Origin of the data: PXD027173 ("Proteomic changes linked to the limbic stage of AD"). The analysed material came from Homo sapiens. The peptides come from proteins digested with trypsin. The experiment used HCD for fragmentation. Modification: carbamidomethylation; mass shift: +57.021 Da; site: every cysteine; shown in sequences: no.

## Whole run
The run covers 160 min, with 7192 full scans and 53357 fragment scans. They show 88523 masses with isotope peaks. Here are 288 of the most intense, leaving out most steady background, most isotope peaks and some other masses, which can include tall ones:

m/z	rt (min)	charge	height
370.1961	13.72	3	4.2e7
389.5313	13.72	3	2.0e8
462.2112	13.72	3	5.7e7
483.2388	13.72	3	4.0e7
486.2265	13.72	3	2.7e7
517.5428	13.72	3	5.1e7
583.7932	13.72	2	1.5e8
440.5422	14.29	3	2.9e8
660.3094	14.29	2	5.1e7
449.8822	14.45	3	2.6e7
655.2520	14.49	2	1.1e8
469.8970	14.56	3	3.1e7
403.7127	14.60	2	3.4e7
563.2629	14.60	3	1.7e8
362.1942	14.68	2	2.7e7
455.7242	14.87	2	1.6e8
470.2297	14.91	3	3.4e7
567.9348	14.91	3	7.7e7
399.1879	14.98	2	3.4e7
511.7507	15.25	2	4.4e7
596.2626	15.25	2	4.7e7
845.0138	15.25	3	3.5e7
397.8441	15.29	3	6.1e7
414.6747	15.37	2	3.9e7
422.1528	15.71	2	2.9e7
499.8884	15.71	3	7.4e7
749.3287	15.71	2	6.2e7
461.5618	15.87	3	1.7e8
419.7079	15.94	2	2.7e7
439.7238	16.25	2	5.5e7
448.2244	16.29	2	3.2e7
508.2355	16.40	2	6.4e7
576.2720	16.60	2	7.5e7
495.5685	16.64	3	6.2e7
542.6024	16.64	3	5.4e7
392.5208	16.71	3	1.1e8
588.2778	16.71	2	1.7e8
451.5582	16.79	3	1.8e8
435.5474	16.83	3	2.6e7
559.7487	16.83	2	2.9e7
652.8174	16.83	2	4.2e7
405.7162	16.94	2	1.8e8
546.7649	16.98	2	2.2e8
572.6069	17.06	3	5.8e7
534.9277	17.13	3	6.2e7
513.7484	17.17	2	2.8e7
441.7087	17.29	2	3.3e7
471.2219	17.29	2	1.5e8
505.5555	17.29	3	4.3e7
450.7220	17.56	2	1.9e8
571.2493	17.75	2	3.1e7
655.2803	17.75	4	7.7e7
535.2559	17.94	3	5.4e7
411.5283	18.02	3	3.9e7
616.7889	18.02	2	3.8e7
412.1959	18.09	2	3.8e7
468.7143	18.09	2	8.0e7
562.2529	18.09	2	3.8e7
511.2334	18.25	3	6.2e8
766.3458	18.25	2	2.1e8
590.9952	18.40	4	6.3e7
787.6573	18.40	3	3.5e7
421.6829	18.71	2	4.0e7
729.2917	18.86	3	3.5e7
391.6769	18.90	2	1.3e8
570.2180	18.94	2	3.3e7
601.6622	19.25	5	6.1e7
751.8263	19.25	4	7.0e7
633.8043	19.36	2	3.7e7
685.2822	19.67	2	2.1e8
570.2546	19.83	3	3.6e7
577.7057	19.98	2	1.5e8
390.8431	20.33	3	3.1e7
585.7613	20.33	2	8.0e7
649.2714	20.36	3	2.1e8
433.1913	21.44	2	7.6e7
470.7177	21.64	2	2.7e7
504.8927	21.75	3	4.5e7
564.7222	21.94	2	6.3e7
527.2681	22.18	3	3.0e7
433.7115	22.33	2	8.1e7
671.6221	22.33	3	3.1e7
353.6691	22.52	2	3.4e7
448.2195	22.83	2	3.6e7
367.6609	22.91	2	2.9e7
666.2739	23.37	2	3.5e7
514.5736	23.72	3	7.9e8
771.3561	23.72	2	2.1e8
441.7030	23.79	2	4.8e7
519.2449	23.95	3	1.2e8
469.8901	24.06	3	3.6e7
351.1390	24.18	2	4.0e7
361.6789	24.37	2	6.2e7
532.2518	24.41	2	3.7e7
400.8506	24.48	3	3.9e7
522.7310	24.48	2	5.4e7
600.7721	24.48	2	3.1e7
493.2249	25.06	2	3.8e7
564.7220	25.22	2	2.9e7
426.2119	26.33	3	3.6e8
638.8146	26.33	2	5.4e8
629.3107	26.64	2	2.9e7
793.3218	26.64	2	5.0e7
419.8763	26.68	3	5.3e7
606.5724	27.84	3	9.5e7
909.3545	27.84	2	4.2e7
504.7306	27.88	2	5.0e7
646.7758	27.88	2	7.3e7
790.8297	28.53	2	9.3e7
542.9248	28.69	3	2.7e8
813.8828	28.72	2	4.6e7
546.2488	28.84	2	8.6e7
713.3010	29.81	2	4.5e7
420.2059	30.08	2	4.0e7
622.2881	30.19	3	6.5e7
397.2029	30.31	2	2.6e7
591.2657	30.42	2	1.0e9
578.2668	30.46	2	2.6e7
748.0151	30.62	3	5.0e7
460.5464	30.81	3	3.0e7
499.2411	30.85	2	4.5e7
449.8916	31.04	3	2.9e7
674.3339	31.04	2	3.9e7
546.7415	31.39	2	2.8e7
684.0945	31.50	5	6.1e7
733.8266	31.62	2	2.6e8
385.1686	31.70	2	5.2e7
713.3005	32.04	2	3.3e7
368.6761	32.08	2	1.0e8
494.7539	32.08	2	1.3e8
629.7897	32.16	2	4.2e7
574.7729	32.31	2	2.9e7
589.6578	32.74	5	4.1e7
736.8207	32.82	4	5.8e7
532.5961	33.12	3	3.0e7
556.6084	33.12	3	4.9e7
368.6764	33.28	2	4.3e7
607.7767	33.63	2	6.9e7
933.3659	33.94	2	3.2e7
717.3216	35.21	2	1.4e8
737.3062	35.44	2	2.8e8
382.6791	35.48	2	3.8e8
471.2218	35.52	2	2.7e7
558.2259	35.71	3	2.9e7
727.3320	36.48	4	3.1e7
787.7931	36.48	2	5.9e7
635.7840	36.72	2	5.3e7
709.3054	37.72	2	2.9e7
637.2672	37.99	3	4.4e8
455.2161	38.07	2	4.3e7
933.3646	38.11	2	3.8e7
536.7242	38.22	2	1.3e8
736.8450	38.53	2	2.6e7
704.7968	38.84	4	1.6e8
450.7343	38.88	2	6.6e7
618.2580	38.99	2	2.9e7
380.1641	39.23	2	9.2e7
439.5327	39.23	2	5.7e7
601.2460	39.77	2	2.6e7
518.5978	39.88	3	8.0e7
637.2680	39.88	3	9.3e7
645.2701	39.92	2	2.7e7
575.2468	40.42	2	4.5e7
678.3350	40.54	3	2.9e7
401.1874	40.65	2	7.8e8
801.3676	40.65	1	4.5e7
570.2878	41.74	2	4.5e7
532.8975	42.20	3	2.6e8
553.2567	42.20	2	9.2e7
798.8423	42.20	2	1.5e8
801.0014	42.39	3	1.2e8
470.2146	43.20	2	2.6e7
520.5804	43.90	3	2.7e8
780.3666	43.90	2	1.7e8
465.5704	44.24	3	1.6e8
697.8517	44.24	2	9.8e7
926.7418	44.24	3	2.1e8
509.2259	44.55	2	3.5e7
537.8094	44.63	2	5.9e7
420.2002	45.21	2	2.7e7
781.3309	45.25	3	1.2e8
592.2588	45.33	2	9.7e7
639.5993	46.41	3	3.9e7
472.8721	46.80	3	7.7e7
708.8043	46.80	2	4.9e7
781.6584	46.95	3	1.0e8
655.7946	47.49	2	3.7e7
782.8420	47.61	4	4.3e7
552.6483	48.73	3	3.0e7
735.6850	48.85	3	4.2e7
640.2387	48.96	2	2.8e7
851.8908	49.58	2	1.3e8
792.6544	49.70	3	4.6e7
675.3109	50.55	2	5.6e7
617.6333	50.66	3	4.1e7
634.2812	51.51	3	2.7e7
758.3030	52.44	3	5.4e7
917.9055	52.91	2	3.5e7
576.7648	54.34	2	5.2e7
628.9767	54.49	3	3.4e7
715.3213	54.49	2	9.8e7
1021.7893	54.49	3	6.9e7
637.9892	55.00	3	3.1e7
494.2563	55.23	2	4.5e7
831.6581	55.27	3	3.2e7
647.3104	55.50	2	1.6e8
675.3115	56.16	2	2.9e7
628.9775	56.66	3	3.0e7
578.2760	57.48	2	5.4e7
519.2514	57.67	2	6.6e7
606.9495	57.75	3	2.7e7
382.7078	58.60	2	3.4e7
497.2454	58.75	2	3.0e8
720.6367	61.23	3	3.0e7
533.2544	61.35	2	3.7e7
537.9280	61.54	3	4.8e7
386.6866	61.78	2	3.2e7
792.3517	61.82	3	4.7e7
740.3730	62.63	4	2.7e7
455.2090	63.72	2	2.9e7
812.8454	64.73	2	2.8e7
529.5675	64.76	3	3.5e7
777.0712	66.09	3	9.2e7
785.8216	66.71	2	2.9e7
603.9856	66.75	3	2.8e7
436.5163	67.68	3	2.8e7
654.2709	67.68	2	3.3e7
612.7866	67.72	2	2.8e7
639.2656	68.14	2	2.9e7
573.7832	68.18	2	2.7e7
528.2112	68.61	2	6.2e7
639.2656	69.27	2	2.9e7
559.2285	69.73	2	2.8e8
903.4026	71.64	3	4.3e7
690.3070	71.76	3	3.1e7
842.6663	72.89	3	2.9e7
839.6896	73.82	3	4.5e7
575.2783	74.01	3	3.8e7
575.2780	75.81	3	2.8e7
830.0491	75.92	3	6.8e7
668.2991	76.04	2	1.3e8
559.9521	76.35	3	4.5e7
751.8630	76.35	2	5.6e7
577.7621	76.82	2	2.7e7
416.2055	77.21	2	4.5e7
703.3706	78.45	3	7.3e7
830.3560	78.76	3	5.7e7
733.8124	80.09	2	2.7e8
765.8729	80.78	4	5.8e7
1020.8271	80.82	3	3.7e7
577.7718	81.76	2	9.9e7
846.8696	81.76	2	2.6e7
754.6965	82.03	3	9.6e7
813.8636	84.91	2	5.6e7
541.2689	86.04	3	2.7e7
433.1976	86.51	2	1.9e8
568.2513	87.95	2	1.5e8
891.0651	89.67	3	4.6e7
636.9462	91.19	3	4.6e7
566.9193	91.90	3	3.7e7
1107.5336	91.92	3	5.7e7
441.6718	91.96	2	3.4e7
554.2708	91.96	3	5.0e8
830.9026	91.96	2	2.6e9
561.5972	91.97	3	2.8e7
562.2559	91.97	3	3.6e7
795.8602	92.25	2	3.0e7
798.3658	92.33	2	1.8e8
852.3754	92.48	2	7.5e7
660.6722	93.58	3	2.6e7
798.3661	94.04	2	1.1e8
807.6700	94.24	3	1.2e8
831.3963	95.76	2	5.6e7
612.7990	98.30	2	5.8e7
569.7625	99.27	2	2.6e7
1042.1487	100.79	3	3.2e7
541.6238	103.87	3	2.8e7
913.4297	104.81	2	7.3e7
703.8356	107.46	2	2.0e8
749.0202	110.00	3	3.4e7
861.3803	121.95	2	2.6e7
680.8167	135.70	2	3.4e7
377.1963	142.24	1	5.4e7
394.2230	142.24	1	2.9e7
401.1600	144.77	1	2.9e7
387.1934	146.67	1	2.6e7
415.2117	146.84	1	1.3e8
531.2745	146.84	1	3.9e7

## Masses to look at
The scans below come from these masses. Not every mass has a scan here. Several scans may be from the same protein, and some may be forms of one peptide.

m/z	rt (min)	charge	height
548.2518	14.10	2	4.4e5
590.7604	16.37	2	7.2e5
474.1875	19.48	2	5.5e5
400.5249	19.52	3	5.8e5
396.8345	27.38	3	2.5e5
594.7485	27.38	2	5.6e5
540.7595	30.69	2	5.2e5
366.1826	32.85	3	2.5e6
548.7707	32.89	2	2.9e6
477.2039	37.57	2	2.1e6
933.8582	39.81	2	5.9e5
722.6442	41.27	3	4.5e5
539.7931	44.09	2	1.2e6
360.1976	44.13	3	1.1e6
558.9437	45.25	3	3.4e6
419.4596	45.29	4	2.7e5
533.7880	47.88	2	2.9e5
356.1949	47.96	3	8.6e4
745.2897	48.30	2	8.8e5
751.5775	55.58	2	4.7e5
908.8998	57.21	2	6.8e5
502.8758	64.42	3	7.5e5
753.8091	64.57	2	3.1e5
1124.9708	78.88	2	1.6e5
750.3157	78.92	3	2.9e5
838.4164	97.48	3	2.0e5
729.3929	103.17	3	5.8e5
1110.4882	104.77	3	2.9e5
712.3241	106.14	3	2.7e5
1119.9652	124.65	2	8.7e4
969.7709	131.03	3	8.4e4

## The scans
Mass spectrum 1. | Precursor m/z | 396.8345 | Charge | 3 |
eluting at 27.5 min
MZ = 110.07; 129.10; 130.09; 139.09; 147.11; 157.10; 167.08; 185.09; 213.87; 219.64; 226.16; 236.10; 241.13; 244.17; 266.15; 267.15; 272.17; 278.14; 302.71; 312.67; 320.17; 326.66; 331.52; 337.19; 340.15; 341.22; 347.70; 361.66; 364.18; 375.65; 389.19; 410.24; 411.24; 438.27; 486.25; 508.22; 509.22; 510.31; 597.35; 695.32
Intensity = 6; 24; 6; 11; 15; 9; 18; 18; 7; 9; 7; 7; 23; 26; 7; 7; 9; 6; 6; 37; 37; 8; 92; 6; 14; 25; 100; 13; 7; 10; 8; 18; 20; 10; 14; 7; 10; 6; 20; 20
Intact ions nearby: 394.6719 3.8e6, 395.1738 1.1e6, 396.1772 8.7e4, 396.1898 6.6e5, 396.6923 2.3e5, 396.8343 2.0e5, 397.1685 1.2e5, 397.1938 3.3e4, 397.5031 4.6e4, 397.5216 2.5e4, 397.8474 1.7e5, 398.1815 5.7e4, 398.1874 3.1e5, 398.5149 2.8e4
Ion assignments: 320.17 b(2), 244.17 y(2), 341.22 y(3), 129.10 y(1)-H2O, 147.11 y(1), 486.25 b(4)-H3PO4, 375.65 b(6)-H3PO4++, 438.27 y(4), 219.64 y(4)++, 389.19 b(3)-H3PO4, 364.18 precursor-H3PO4+++, 226.16 y(2)-H2O, 130.09 y(1)-NH3
ID: RYS[+79.9663]PS[+79.9663]PPPK
Assignment confidence: near certain
Protein: Serine/arginine repetitive matrix protein 1 (SRRM1, Q8IYB3)

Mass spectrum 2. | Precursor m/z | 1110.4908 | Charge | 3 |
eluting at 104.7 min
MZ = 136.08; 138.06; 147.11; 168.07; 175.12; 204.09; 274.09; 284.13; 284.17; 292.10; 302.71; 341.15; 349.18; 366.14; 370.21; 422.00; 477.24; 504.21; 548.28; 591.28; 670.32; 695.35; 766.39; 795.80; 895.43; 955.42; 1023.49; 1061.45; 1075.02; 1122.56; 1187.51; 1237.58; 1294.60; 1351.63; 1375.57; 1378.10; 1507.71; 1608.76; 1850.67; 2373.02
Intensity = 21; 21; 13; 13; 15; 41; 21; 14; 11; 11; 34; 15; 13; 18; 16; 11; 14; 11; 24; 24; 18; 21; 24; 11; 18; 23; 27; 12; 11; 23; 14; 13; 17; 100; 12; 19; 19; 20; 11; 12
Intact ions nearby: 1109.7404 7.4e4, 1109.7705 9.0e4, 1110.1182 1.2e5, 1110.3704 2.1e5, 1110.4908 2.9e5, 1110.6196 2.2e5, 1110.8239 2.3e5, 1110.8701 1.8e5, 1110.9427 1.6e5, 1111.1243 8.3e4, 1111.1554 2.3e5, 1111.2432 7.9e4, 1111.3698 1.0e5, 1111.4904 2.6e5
Ion assignments: 1351.63 y(13), 1023.49 y(9), 766.39 y(7), 548.28 y(5), 1122.56 y(10), 695.35 y(6), 1608.76 y(16), 1507.71 y(15), 895.43 y(8), 1294.60 y(12), 175.12 y(1), 341.15 internal PQD, 477.24 y(4), 349.18 y(3), 1237.58 y(11), 1075.02 y(21)++, 795.80 b(15)-H2O++
ID: SASACST[+79.9663]PTHTPQDSLTGVGGDVQEAFAQSSR
Assignment confidence: long shot
Not ruled out: SASACSTPTHT[+79.9663]PQDSLTGVGGDVQEAFAQSSR, long shot; SASACS[+79.9663]TPTHTPQDSLTGVGGDVQEAFAQSSR, long shot; SAS[+79.9663]ACSTPTHTPQDSLTGVGGDVQEAFAQSSR, long shot
The fragments leave the site open.
Protein: Dystrobrevin alpha (DTNA, Q9Y4J8), if the peptide is right

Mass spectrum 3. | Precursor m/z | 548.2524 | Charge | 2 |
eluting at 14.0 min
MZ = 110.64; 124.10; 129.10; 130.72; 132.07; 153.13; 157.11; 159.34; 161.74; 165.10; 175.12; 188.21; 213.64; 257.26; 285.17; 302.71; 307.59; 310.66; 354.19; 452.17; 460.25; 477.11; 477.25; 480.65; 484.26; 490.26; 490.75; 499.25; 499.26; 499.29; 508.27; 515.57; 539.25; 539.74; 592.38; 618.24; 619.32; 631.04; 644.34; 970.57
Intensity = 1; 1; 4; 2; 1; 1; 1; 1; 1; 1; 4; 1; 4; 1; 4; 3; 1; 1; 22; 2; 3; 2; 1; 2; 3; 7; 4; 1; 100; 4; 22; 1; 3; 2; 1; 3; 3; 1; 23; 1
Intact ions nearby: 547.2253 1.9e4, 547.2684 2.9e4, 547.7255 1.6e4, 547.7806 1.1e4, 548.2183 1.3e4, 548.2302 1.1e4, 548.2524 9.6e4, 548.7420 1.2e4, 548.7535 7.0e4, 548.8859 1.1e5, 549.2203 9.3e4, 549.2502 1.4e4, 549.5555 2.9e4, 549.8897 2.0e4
Ion assignments: 499.26 precursor-H3PO4++, 644.34 y(6), 354.19 b(3)-H3PO4, 175.12 y(1), 285.17 b(2), 539.25 precursor-H2O++, 618.24 b(5)-H2O, 460.25 y(4), 539.74 precursor-NH3++, 452.17 b(3), 157.11 y(1)-H2O
ID: RQS[+79.9663]PSPSTR
Assignment confidence: very likely
Protein: Serine/arginine repetitive matrix protein 1 (SRRM1, Q8IYB3)

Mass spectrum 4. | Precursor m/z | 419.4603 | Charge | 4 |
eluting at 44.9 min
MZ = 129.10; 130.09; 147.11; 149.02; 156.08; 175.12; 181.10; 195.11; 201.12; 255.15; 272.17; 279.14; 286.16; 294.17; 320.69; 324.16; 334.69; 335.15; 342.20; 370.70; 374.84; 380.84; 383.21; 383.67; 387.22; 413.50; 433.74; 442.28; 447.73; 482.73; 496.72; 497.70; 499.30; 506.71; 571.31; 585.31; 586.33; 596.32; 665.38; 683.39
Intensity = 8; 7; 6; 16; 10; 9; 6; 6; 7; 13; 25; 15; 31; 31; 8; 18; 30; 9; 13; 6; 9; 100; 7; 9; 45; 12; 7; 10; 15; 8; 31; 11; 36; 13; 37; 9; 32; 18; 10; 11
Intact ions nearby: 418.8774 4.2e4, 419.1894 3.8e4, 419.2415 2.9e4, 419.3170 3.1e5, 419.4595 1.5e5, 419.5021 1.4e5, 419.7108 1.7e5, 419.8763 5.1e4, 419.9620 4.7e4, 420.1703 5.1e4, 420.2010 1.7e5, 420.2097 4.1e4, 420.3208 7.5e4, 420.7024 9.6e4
Ion assignments: 571.31 b(5)-H3PO4, 499.30 y(5), 586.33 y(6), 294.17 b(2), 496.72 b(8)++, 286.16 b(5)-H3PO4++, 334.69 b(6)-H3PO4++, 272.17 y(2), 324.16 internal PPE, 447.73 b(8)-H3PO4++, 342.20 y(7)++, 255.15 y(2)-NH3, 683.39 y(7), 442.28 y(4), 665.38 y(7)-H2O, 383.67 b(6)++, 175.12 y(1), 335.15 b(5)++, 383.21 b(7)-H3PO4++, 195.11 internal PP
ID: RHPPT[+79.9663]PPEPSGGLPR
Assignment confidence: near certain
Protein: Gamma-aminobutyric acid type B receptor subunit 1 (GABBR1, Q9UBS5)

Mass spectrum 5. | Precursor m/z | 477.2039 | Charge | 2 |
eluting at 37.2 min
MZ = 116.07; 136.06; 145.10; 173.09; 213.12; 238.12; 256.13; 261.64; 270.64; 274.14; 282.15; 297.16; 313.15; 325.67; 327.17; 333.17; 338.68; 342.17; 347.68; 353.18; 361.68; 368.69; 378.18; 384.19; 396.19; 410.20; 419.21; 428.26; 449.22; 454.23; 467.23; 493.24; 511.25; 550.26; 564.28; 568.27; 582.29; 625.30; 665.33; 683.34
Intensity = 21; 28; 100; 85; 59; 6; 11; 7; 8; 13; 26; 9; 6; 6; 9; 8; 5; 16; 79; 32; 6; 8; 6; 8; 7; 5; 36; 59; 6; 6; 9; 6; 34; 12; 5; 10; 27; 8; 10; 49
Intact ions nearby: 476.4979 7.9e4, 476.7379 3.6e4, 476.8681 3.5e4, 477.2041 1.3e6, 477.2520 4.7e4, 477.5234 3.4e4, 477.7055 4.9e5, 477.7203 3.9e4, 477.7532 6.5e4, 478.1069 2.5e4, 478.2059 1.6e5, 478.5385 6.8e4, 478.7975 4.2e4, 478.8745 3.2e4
Ion assignments: 145.10 a(2), 173.09 b(2), 213.12 y(2), 683.34 y(8)-H3PO4, 511.25 y(6)-H3PO4, 353.18 y(4)-H3PO4, 582.29 y(7)-H3PO4, 282.15 y(3)-H3PO4, 116.07 y(1), 274.14 b(3), 256.13 b(3)-H2O, 327.17 b(4)-H2O, 384.19 b(5)-H2O, 454.23 y(5)-H3PO4
ID: TATAGTAS[+79.9663]PP
Assignment confidence: near certain
Protein: Monoglyceride lipase (MGLL, Q99685)

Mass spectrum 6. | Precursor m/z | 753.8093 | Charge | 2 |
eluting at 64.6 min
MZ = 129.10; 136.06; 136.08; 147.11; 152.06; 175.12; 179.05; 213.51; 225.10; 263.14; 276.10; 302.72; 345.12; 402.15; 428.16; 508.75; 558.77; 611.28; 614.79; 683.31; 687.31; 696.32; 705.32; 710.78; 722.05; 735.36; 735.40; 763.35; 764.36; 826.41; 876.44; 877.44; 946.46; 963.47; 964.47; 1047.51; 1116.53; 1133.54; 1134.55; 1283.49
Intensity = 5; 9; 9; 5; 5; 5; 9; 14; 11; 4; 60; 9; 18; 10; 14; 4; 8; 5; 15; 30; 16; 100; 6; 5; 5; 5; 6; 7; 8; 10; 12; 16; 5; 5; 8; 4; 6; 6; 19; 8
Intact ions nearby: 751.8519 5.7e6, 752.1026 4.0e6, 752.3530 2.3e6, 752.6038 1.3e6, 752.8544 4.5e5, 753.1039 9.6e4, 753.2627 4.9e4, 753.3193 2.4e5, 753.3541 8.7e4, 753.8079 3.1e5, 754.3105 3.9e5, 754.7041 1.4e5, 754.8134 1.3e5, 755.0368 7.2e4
Ion assignments: 276.10 y(2), 345.12 y(3)-H3PO4, 876.44 b(7), 136.08 imm. Y, 179.05 y(1), 763.35 b(6), 1133.54 b(10)-H3PO4, 963.47 b(8), 735.36 a(6)
ID: YPDHLHISTS[+79.9663]PC
Assignment confidence: very likely
Not ruled out: YPDHLHIST[+79.9663]SPC, long shot
The fragments leave the site open.
Protein: Voltage-dependent calcium channel gamma-7 subunit (CACNG7, P62955)

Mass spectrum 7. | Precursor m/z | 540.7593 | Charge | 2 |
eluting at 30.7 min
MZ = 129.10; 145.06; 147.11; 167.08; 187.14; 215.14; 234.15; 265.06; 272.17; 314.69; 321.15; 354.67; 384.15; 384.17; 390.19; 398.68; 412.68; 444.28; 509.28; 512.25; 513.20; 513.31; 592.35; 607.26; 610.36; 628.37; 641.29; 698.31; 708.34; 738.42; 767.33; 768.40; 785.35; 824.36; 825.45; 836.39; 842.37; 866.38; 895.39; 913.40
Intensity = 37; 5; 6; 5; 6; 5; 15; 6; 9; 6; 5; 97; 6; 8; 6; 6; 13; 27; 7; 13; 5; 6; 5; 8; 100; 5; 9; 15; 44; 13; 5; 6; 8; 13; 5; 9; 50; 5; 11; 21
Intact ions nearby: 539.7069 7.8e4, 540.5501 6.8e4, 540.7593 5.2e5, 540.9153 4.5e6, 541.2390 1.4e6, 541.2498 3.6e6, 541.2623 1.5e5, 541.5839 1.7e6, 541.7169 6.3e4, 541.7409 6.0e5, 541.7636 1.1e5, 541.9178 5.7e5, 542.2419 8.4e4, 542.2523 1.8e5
Ion assignments: 272.17 y(2), 607.26 y(5), 509.28 y(5)-H3PO4, 768.40 y(8)-H3PO4, 187.14 a(2), 866.38 y(8), 215.14 b(2)
ID: LTTGTPAS[+79.9663]PR
Assignment confidence: toss-up
Protein: GAS2-like protein 1 (GAS2L1, Q99501), if the peptide is right

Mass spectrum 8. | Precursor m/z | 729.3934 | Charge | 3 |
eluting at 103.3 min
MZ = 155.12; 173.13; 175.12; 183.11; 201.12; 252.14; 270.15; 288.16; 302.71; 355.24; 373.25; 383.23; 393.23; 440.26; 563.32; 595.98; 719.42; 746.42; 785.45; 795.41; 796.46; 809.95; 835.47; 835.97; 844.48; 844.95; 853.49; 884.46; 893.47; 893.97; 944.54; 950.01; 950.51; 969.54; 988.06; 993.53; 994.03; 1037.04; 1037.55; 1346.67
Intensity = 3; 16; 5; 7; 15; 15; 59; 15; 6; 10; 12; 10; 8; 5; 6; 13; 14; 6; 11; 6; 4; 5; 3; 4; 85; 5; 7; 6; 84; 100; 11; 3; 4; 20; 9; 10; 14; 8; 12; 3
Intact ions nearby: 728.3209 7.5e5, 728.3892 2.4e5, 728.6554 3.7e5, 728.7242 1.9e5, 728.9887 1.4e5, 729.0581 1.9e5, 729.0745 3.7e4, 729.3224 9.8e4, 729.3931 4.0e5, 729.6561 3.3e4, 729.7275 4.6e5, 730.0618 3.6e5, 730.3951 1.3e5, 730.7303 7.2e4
Ion assignments: 893.97 y(16)++ 13C, 844.48 y(16)-H3PO4++, 893.47 y(16)++, 270.15 b(3)-H2O, 969.54 y(9), 173.13 a(2), 201.12 b(2), 288.16 b(3), 994.03 y(18)++ 13C, 1037.55 y(19)++ 13C, 944.54 y(18)-H3PO4++, 785.45 y(7), 383.23 b(4)-H2O, 993.53 y(18)++, 988.06 y(19)-H3PO4++, 393.23 y(7)++, 1037.04 y(19)++, 183.11 b(2)-H2O, 884.46 y(16)-H2O++, 795.41 y(14)++, 746.42 y(14)-H3PO4++, 175.12 y(1), 844.95 y(15)++, 440.26 internal PVSR, 950.51 y(17)++ 13C, 1346.67 y(12), 950.01 y(17)++
ID: ISSLPVSRPIS[+79.9663]PSPSAILER
Assignment confidence: near certain
Protein: Sickle tail protein homolog (KIAA1217, Q5T5P2)

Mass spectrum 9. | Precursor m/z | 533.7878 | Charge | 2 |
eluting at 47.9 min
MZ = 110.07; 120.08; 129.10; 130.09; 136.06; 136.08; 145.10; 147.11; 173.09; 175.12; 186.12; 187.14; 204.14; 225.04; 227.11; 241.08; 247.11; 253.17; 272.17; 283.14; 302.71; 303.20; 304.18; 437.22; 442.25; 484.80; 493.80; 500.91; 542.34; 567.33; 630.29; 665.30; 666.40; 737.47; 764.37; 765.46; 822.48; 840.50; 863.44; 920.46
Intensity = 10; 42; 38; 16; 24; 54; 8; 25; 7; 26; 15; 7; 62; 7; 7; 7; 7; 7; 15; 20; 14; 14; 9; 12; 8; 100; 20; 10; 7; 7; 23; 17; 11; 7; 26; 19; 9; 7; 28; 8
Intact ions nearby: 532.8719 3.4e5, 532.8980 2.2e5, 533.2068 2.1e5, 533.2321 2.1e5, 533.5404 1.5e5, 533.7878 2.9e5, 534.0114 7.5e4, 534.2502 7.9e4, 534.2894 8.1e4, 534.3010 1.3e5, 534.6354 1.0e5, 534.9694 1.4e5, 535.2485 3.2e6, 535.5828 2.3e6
Ion assignments: 484.80 precursor-H3PO4++, 204.14 y(2), 129.10 y(1)-H2O, 863.44 b(7), 764.37 b(6), 147.11 y(1), 765.46 b(7)-H3PO4, 665.30 b(5), 130.09 y(1)-NH3, 186.12 y(2)-H2O, 303.20 y(3), 666.40 b(6)-H3PO4, 822.48 b(8)-H3PO4, 920.46 b(8), 253.17 b(2)-NH3, 567.33 b(5)-H3PO4
ID: IRS[+79.9663]LDVVGK
Assignment confidence: near certain
Protein: 5'-AMP-activated protein kinase catalytic subunit alpha-2 (PRKAA2, P54646) (or a close relative)

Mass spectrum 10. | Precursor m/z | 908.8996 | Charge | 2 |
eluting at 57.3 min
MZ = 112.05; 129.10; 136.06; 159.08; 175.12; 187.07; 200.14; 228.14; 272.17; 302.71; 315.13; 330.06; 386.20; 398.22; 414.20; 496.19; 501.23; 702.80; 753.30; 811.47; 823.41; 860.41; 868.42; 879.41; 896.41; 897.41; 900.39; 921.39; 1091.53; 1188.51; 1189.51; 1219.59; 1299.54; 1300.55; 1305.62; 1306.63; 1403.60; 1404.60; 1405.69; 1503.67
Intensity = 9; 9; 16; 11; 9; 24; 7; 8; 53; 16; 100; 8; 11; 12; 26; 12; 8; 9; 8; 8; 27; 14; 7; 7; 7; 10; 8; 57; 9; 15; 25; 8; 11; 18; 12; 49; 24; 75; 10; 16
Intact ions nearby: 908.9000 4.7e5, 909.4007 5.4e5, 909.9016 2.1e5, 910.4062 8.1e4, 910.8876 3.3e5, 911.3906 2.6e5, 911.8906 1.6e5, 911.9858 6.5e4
Ion assignments: nothing assigned
ID: unassigned

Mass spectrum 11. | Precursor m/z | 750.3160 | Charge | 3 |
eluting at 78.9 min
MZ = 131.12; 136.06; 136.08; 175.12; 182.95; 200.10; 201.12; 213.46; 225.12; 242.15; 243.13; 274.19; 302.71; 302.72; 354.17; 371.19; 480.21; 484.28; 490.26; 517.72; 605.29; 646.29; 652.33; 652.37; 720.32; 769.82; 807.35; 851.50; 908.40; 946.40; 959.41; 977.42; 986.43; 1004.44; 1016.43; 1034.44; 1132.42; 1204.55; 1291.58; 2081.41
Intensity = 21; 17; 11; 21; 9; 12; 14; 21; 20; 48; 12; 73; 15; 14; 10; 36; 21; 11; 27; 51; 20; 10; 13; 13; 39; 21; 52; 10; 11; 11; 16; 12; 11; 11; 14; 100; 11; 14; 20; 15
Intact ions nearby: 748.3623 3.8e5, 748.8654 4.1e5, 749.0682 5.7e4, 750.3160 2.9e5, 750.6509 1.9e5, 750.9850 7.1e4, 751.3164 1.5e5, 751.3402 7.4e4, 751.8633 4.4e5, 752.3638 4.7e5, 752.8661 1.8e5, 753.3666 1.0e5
Ion assignments: 1034.44 y(10)-H3PO4, 274.19 y(2), 807.35 y(7), 517.72 y(10)-H3PO4++, 242.15 b(2), 720.32 y(6), 371.19 b(3), 490.26 y(4), 769.82 y(15)-H3PO4++, 175.12 y(1), 225.12 b(2)-NH3, 605.29 y(5), 1291.58 y(13)-H3PO4, 1204.55 y(12)-H3PO4, 243.13 internal EL, 977.42 y(9)-H3PO4, 484.28 b(4), 908.40 y(8), 1004.44 b(9), 1132.42 y(10), 986.43 b(9)-H2O, 646.29 y(13)-H3PO4++, 354.17 b(3)-NH3
ID: LQELESCSGLGS[+79.9663]TSDDTDVR
Assignment confidence: near certain
Protein: GTPase-activating protein and VPS9 domain-containing protein 1 (GAPVD1, Q14C86)

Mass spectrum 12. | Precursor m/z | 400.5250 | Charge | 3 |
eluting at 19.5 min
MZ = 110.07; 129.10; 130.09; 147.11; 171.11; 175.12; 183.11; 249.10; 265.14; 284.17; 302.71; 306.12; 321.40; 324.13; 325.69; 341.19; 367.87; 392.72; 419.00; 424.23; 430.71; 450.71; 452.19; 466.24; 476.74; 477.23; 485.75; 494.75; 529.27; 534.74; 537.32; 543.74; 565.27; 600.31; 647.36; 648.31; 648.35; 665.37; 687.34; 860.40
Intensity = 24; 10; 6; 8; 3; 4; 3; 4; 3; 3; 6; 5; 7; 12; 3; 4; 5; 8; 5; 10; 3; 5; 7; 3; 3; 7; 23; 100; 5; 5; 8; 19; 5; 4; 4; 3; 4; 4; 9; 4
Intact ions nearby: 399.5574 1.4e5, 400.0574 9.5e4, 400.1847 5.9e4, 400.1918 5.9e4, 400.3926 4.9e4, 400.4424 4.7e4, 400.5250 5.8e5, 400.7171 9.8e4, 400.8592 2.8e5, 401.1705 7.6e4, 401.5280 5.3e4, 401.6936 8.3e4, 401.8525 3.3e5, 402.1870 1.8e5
Ion assignments: 494.75 y(9)-H3PO4++, 110.07 imm. H, 543.74 y(9)++, 324.13 internal GEH, 129.10 y(1)-H2O, 424.23 y(4)-H3PO4, 537.32 y(5)-H3PO4, 147.11 y(1), 452.19 internal GEHQ, 130.09 y(1)-NH3, 306.12 internal GEH-H2O, 565.27 b(5), 534.74 y(9)-H2O++, 367.87 precursor-H3PO4+++, 450.71 y(7)++, 665.37 y(6)-H3PO4, 341.19 y(3), 284.17 y(2), 171.11 b(2), 466.24 y(8)-H3PO4++
ID: IGEHQLT[+79.9663]GHK
Assignment confidence: near certain
Protein: 5'-AMP-activated protein kinase catalytic subunit alpha-2 (PRKAA2, P54646)

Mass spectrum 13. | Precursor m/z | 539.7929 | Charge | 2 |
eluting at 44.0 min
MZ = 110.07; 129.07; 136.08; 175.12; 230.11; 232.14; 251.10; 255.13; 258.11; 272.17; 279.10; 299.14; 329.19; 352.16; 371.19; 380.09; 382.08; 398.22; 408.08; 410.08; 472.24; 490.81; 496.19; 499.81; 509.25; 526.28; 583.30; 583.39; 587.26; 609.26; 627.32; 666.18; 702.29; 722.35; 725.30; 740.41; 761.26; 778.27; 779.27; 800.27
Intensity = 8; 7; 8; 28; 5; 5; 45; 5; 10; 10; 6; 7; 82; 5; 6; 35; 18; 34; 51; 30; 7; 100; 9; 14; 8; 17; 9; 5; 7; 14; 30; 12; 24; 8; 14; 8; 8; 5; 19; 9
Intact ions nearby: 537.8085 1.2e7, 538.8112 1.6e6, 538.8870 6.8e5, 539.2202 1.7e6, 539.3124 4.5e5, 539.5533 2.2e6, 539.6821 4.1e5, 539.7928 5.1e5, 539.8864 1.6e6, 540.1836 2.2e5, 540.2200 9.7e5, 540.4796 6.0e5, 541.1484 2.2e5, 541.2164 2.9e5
Ion assignments: 490.81 precursor-H3PO4++, 329.19 b(3), 398.22 b(4)-H3PO4, 175.12 y(1), 496.19 b(4), 583.39 y(5)
ID: TRAS[+79.9663]LPVVR
Assignment confidence: very likely
Not ruled out: T[+79.9663]RASLPVVR, long shot
The fragments leave the site open.
Protein: Sickle tail protein homolog (KIAA1217, Q5T5P2)

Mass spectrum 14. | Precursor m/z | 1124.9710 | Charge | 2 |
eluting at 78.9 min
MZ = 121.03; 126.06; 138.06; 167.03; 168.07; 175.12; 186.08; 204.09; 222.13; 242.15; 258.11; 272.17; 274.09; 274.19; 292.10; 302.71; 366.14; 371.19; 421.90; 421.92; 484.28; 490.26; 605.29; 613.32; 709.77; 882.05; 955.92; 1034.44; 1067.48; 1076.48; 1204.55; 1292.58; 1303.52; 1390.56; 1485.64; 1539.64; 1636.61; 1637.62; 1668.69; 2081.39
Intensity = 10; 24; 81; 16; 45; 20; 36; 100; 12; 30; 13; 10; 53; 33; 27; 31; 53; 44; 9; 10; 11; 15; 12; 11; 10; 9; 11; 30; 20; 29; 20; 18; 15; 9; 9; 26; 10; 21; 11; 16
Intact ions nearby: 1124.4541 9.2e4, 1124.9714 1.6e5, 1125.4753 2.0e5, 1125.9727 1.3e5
Ion assignments: 371.19 b(3), 274.19 y(2), 1034.44 y(10)-H3PO4, 242.15 b(2), 175.12 y(1), 1204.55 y(12)-H3PO4, 490.26 y(4), 605.29 y(5), 613.32 b(5), 484.28 b(4), 1636.61 y(15)
ID: LQELESCSGLGS[+79.9663]TSDDTDVR
Assignment confidence: toss-up
Not ruled out: LQELESCSGLGSTS[+79.9663]DDTDVR, toss-up; LQELESCSGLGST[+79.9663]SDDTDVR, long shot
The fragments leave the site open.
Protein: GTPase-activating protein and VPS9 domain-containing protein 1 (GAPVD1, Q14C86)

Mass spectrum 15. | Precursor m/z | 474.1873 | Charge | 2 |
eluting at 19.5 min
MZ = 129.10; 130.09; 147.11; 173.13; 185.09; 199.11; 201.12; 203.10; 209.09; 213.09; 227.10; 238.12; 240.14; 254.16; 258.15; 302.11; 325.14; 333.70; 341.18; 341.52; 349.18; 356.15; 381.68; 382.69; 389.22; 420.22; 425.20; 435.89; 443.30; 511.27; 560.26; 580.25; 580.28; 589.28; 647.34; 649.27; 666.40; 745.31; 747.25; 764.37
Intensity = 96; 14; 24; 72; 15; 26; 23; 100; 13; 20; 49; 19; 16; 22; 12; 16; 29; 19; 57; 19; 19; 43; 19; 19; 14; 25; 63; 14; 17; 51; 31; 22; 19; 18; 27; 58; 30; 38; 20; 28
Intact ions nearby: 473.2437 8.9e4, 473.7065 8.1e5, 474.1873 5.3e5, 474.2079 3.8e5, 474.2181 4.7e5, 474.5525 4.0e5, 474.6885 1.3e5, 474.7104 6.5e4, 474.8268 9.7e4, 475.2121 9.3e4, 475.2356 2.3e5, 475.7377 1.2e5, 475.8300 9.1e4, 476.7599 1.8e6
Ion assignments: 173.13 a(2), 425.20 precursor-H3PO4++, 649.27 y(6)-H3PO4, 325.14 y(6)-H3PO4++, 420.22 y(4), 201.12 b(2), 580.25 y(5), 747.25 y(6), 381.68 y(7)-H3PO4++, 349.18 y(3)
ID: SLS[+79.9663]CASSR
Assignment confidence: near certain
Protein: Dystrobrevin alpha (DTNA, Q9Y4J8)

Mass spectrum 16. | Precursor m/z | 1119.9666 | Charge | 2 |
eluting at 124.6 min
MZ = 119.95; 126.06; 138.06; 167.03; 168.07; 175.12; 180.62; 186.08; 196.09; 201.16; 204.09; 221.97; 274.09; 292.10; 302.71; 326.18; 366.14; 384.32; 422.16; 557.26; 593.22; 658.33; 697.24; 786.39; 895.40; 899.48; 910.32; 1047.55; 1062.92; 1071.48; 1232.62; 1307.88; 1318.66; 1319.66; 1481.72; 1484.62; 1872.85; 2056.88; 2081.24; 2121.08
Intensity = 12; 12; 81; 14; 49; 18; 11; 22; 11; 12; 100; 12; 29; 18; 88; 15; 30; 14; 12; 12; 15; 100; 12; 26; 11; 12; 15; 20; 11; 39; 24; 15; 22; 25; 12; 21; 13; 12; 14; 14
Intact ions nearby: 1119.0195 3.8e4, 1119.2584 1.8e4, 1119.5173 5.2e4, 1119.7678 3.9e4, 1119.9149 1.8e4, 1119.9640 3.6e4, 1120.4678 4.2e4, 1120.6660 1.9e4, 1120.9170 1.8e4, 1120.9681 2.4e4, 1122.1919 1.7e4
Ion assignments: 658.33 y(5), 786.39 y(6), 1319.66 y(11) 13C, 1318.66 y(11), 175.12 y(1), 910.32 b(8)-H3PO4, 1481.72 y(12), 899.48 y(7)
ID: LSDCS[+79.9663]DYSGQFLQPEAWR
Assignment confidence: toss-up
Not ruled out: LS[+79.9663]DCSDYSGQFLQPEAWR, long shot
The fragments leave the site open.
Protein: Voltage-dependent calcium channel gamma-7 subunit (CACNG7, P62955)

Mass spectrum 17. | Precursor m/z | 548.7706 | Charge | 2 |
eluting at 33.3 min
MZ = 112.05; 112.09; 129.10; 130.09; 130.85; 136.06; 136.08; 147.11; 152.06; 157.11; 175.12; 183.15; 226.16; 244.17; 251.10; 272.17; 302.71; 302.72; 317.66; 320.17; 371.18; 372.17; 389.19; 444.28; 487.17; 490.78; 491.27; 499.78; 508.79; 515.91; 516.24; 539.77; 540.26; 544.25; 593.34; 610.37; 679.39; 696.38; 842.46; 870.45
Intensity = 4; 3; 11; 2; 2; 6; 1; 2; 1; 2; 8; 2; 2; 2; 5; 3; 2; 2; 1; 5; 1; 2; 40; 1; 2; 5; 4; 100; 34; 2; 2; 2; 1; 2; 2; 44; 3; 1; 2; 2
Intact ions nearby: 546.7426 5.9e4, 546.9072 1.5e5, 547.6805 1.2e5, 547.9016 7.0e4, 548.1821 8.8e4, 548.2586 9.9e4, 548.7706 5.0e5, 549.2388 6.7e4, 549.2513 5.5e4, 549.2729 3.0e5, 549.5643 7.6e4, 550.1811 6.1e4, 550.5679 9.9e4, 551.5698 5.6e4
Ion assignments: 499.78 precursor-H3PO4++, 610.37 y(5), 389.19 b(3)-H3PO4, 175.12 y(1), 320.17 b(2), 112.09 imm. R-NH3, 679.39 y(6)-H3PO4, 842.46 y(7)-H3PO4, 487.17 b(3), 157.11 y(1)-H2O, 593.34 y(5)-NH3, 539.77 precursor-H2O++, 136.08 imm. Y, 540.26 precursor-NH3++, 696.38 b(6)-H3PO4
ID: RYS[+79.9663]PPIQR
Assignment confidence: near certain
Protein: Serine/arginine repetitive matrix protein 1 (SRRM1, Q8IYB3)

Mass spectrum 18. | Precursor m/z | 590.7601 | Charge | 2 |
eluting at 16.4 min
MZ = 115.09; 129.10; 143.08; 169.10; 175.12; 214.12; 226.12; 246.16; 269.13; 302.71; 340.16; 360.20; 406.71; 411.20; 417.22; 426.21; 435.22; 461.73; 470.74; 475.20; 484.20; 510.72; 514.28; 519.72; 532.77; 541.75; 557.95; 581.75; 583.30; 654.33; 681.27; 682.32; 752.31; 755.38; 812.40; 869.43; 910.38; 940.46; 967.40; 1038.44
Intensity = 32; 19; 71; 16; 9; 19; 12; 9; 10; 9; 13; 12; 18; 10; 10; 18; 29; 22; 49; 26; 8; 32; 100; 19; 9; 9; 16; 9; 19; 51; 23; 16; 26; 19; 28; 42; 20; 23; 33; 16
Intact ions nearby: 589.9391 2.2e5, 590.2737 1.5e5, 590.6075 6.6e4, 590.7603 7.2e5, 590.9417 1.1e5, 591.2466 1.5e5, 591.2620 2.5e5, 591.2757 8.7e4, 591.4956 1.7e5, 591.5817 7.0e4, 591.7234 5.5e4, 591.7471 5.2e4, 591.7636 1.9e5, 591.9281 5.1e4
Ion assignments: 514.28 y(6), 143.08 b(2), 654.33 y(8)-H3PO4, 470.74 y(12)-H3PO4++, 869.43 y(11)-H3PO4, 967.40 y(11), 115.09 a(2), 510.72 y(12)-H2O++, 435.22 y(11)-H3PO4++, 812.40 y(10)-H3PO4, 752.31 y(8), 475.20 y(11)-H2O++, 940.46 y(12)-H3PO4, 681.27 y(7), 910.38 y(10), 583.30 y(7)-H3PO4, 214.12 b(3), 755.38 y(9)-H3PO4, 519.72 y(12)++, 406.71 y(10)-H3PO4++, 1038.44 y(12), 340.16 internal PGGGA, 360.20 y(4), 269.13 internal PGGG, 417.22 y(5), 411.20 b(6)-H2O, 581.75 precursor-H2O++, 175.12 y(1), 246.16 y(2), 484.20 y(11)++
ID: AAAGGTAS[+79.9663]PGGGAR
Assignment confidence: near certain
Protein: OTU domain-containing protein 7A (OTUD7A, Q8TE49)

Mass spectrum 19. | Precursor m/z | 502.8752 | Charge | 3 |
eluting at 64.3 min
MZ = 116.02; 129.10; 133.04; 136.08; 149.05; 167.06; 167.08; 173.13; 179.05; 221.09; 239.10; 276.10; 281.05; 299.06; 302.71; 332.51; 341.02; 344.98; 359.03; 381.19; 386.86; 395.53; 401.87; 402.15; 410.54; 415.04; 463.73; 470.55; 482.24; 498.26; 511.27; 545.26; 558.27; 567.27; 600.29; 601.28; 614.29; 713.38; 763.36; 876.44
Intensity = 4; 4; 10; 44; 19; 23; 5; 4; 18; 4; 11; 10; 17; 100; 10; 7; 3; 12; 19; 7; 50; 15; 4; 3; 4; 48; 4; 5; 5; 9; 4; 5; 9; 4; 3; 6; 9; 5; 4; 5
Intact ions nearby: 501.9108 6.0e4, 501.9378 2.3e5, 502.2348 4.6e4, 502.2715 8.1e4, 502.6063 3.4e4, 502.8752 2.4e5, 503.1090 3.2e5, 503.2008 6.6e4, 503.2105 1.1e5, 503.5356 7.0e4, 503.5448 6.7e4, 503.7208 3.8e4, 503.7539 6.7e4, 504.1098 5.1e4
The same neutral mass as scan 6, in a different charge state and at about the same time. Shared peaks include scan 6's b(6), b(7), y(1) and y(2).
Ion assignments: 136.08 imm. Y, 179.05 y(1), 133.04 imm. C(cam), 276.10 y(2), 482.24 b(8)++, 876.44 b(7), 567.27 b(10)-H3PO4++, 763.36 b(6)
ID: YPDHLHISTS[+79.9663]PC
Assignment confidence: likely
Not ruled out: YPDHLHIST[+79.9663]SPC, long shot
The fragments leave the site open.
Protein: Voltage-dependent calcium channel gamma-7 subunit (CACNG7, P62955)

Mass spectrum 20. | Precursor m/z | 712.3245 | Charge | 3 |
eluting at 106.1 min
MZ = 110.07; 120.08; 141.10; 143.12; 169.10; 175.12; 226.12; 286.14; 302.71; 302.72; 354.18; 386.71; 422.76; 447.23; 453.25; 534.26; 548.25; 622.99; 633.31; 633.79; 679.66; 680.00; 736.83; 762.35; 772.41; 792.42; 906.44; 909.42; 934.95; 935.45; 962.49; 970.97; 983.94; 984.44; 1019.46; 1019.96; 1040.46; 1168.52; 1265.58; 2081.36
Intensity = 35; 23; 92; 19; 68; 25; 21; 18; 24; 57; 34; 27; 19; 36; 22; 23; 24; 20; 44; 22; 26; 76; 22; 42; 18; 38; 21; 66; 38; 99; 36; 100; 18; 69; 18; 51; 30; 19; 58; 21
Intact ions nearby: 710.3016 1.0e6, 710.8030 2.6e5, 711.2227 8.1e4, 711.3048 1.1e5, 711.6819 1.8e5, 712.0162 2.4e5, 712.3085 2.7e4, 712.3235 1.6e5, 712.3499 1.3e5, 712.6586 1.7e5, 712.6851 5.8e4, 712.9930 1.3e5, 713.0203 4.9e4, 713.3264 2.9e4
Ion assignments: 141.10 a(2), 169.10 b(2), 909.42 y(7), 1265.58 y(11), 633.31 y(5), 762.35 y(6), 934.95 y(18)-H3PO4++, 447.23 y(4), 110.07 imm. H, 354.18 b(5), 1040.46 y(8), 386.71 b(9)-H3PO4++, 679.66 precursor-H3PO4+++, 175.12 y(1), 548.25 b(12)++, 120.08 imm. F, 453.25 b(6), 226.12 b(3), 906.44 y(17)-H3PO4++, 1168.52 y(10), 1019.46 y(19)++, 983.94 y(18)++, 772.41 b(9)-H3PO4
ID: PAGGAVLHS[+79.9663]PGAMFEWGSQR
Assignment confidence: near certain
Protein: Protein rogdi homolog (ROGDI, Q9GZN7)

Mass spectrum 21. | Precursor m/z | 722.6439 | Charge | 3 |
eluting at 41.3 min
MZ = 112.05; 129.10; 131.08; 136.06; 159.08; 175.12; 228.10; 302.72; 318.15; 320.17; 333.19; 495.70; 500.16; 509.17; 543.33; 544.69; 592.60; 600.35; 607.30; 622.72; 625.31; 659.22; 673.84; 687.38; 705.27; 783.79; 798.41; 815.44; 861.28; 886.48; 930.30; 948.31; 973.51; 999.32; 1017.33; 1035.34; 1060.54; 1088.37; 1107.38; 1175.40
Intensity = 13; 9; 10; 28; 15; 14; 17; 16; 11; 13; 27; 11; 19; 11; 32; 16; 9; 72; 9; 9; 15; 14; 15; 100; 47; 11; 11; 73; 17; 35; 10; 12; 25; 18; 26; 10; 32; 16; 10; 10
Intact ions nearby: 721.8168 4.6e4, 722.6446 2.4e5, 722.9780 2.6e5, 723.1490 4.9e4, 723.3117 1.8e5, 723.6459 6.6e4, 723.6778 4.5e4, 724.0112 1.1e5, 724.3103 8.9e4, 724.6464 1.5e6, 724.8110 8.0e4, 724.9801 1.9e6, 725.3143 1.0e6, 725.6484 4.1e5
Ion assignments: 687.38 y(7), 815.44 y(8), 600.35 y(6), 886.48 y(9), 1060.54 y(11), 543.33 y(5), 333.19 y(3), 1017.33 b(9)-H2O, 973.51 y(10), 861.28 b(7), 544.69 b(10)-H2O++, 1088.37 b(10)-H2O, 159.08 internal SA, 659.22 b(5), 175.12 y(1), 948.31 b(8), 798.41 y(8)-NH3, 783.79 b(15)++, 509.17 b(9)-H2O++, 131.08 internal SA-CO, 1175.40 b(11)-H2O, 930.30 b(8)-H2O, 1035.34 b(9)
ID: RY[+79.9663]SGDSDSSASSAQSGPLGTR
Assignment confidence: toss-up
Not ruled out: RYS[+79.9663]GDSDSSASSAQSGPLGTR, toss-up
The fragments leave the site open.
Protein: GAS2-like protein 1 (GAS2L1, Q99501)

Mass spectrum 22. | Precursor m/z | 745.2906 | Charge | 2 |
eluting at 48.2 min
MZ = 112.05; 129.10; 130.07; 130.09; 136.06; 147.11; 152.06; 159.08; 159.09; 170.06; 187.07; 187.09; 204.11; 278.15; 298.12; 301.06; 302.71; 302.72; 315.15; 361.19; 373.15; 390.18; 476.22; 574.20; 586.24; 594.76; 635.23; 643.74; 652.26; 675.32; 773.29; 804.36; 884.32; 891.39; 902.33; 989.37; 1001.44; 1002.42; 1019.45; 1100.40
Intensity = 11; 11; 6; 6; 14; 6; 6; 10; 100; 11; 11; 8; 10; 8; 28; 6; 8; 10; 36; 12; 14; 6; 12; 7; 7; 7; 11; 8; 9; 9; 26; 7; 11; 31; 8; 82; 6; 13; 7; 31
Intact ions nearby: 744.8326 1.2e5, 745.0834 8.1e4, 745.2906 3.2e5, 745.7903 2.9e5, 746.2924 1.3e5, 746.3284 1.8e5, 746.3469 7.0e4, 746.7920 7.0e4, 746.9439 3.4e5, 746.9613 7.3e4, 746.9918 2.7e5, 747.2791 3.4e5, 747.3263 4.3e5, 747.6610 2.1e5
Ion assignments: 159.09 imm. W, 989.37 y(8), 315.15 internal WQ, 891.39 y(8)-H3PO4, 1100.40 y(9)-NH3, 773.29 y(6), 373.15 b(3), 361.19 y(3)-H3PO4, 476.22 y(4)-H3PO4, 187.07 b(2), 129.10 y(1)-H2O, 884.32 y(7)-H2O, 159.08 a(2), 652.26 y(10)++, 675.32 y(6)-H3PO4, 902.33 y(7), 643.74 y(10)-NH3++, 278.15 y(2), 804.36 y(7)-H3PO4, 1019.45 y(9)-H3PO4, 574.20 y(4), 130.09 y(1)-NH3, 147.11 y(1)
ID: GEWQSEAQDT[+79.9663]MK
Assignment confidence: near certain
Protein: Gamma-aminobutyric acid type B receptor subunit 1 (GABBR1, Q9UBS5)

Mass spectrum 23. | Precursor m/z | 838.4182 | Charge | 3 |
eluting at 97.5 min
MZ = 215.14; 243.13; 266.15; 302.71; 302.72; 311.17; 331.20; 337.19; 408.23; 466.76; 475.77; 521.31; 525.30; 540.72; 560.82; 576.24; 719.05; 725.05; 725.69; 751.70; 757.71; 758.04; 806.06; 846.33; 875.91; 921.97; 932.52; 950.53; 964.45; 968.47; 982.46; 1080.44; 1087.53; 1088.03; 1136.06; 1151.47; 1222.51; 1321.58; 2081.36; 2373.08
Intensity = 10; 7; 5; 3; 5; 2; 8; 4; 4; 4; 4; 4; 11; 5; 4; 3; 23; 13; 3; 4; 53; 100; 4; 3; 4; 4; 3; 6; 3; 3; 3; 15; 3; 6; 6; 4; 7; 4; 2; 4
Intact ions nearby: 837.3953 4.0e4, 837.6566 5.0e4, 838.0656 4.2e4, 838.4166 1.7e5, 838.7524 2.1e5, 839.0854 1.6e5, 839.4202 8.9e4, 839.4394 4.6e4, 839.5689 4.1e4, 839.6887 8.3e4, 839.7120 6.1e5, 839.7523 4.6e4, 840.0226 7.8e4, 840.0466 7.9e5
Ion assignments: 758.04 y(24)+++ 13C, 757.71 y(24)+++, 1080.44 y(10), 215.14 a(2), 331.20 y(3), 1222.51 y(12), 243.13 b(2), 1136.06 y(24)++, 1088.03 y(23)++ 13C, 540.72 y(10)++, 266.15 internal PPA, 875.91 y(18)++, 408.23 internal PPAAA, 1151.47 y(11), 337.19 internal PPAA, 521.31 internal PPAAAI, 1321.58 y(13), 1087.53 y(23)++, 576.24 y(11)++, 982.46 y(10)-H3PO4, 846.33 y(8), 311.17 internal PAAA
ID: ELPPAAAIGATSLVAAPHSSSSS[+79.9663]PSK
Assignment confidence: toss-up
Not ruled out: ELPPAAAIGATSLVAAPHSSS[+79.9663]SSPSK, long shot; ELPPAAAIGATSLVAAPHSSSS[+79.9663]SPSK, long shot; ELPPAAAIGATSLVAAPHS[+79.9663]SSSSPSK, long shot
The fragments leave the site open.
Protein: GTPase-activating protein and VPS9 domain-containing protein 1 (GAPVD1, Q14C86), if the peptide is right

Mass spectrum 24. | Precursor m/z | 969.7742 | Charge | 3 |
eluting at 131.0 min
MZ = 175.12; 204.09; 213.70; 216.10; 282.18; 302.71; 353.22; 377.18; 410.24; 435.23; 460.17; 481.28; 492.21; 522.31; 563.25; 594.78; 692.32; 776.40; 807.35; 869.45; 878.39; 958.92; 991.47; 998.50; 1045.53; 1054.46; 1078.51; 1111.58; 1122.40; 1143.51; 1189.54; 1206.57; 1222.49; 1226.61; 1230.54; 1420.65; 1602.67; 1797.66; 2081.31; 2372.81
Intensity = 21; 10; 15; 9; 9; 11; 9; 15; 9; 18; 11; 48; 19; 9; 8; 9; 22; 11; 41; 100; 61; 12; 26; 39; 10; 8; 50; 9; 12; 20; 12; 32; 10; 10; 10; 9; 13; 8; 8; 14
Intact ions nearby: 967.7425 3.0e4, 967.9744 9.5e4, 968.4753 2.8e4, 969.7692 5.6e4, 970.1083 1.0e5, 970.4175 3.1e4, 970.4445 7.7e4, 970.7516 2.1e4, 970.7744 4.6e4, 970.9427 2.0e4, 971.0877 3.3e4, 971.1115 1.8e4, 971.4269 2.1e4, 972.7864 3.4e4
Ion assignments: 878.39 y(8), 1078.51 y(10), 481.28 b(5), 807.35 y(7), 1206.57 y(11), 991.47 y(9), 692.32 y(6), 175.12 y(1), 1143.51 b(11), 492.21 y(4), 377.18 y(3), 1602.67 b(16), 1189.54 y(11)-NH3, 776.40 b(8)-H3PO4, 1045.53 b(11)-H3PO4, 1230.54 b(12), 594.78 y(11)-H2O++, 1420.65 y(13), 410.24 internal PLAQ, 282.18 b(3), 353.22 b(4), 216.10 internal QS, 1054.46 b(10)-H2O
ID: APLAQPES[+79.9663]PTASAGEDVQSLADSLDSDR
Assignment confidence: very likely
Protein: OTU domain-containing protein 7A (OTUD7A, Q8TE49)

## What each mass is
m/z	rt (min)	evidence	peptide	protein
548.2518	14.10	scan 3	RQS[+79.9663]PSPSTR	SRRM1
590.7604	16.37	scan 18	AAAGGTAS[+79.9663]PGGGAR	OTUD7A
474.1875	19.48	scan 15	SLS[+79.9663]CASSR	DTNA
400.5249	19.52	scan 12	IGEHQLT[+79.9663]GHK	PRKAA2
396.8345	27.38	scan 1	RYS[+79.9663]PS[+79.9663]PPPK	SRRM1
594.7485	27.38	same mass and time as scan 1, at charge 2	RYS[+79.9663]PS[+79.9663]PPPK	SRRM1
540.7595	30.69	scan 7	LTTGTPAS[+79.9663]PR (only a guess)	GAS2L1, if the peptide is right
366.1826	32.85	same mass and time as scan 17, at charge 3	RYS[+79.9663]PPIQR	SRRM1
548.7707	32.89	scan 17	RYS[+79.9663]PPIQR	SRRM1
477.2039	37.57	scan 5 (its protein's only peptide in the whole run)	TATAGTAS[+79.9663]PP	MGLL (rests on one peptide)
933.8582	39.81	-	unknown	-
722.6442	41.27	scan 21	RY[+79.9663]SGDSDSSASSAQSGPLGTR (site uncertain)	GAS2L1
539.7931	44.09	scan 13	TRAS[+79.9663]LPVVR (site uncertain)	KIAA1217
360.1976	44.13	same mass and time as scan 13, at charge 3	TRAS[+79.9663]LPVVR (site uncertain)	KIAA1217
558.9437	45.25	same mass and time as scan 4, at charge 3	RHPPT[+79.9663]PPEPSGGLPR	GABBR1
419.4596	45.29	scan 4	RHPPT[+79.9663]PPEPSGGLPR	GABBR1
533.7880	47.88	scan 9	IRS[+79.9663]LDVVGK	PRKAA2 (or a close relative)
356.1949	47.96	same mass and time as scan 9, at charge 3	IRS[+79.9663]LDVVGK	PRKAA2 (or a close relative)
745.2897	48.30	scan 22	GEWQSEAQDT[+79.9663]MK	GABBR1
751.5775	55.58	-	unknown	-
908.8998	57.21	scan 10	unknown	-
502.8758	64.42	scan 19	YPDHLHISTS[+79.9663]PC (site uncertain)	CACNG7
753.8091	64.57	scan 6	YPDHLHISTS[+79.9663]PC (site uncertain)	CACNG7
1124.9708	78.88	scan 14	LQELESCSGLGS[+79.9663]TSDDTDVR (site uncertain)	GAPVD1
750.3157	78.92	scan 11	LQELESCSGLGS[+79.9663]TSDDTDVR	GAPVD1
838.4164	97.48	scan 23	ELPPAAAIGATSLVAAPHSSSSS[+79.9663]PSK (only a guess)	GAPVD1, if the peptide is right
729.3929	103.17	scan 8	ISSLPVSRPIS[+79.9663]PSPSAILER	KIAA1217
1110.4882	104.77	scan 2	SASACST[+79.9663]PTHTPQDSLTGVGGDVQEAFAQSSR (only a guess)	DTNA, if the peptide is right
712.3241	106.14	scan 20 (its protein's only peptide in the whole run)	PAGGAVLHS[+79.9663]PGAMFEWGSQR	ROGDI (rests on one peptide)
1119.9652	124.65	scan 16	LSDCS[+79.9663]DYSGQFLQPEAWR (site uncertain)	CACNG7
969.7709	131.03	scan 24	APLAQPES[+79.9663]PTASAGEDVQSLADSLDSDR	OTUD7A

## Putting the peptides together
- Scans 1, 3 and 17: 3 peptides of Serine/arginine repetitive matrix protein 1 (SRRM1, Q8IYB3). These scans cover residues 595-611 and 711-719 of its 904 residues.
- Scans 4 and 22: 2 peptides of Gamma-aminobutyric acid type B receptor subunit 1 (GABBR1, Q9UBS5). These scans cover residues 864-875 and 926-940 of its 961 residues.
- Scans 6, 16 and 19: 2 peptides of Voltage-dependent calcium channel gamma-7 subunit (CACNG7, P62955). These scans cover residues 221-238 and 264-275 of its 275 residues.
- Scans 8 and 13: 2 peptides of Sickle tail protein homolog (KIAA1217, Q5T5P2). These scans cover residues 166-174 and 351-370 of its 1943 residues.
- Scans 9 and 12: 2 peptides of 5'-AMP-activated protein kinase catalytic subunit alpha-2 (PRKAA2, P54646). These scans cover residues 32-41 and 52-60 of its 552 residues. 1 of the peptides could also come from a close relative.
- Scans 18 and 24: 2 peptides of OTU domain-containing protein 7A (OTUD7A, Q8TE49). These scans cover residues 451-478 and 737-750 of its 926 residues.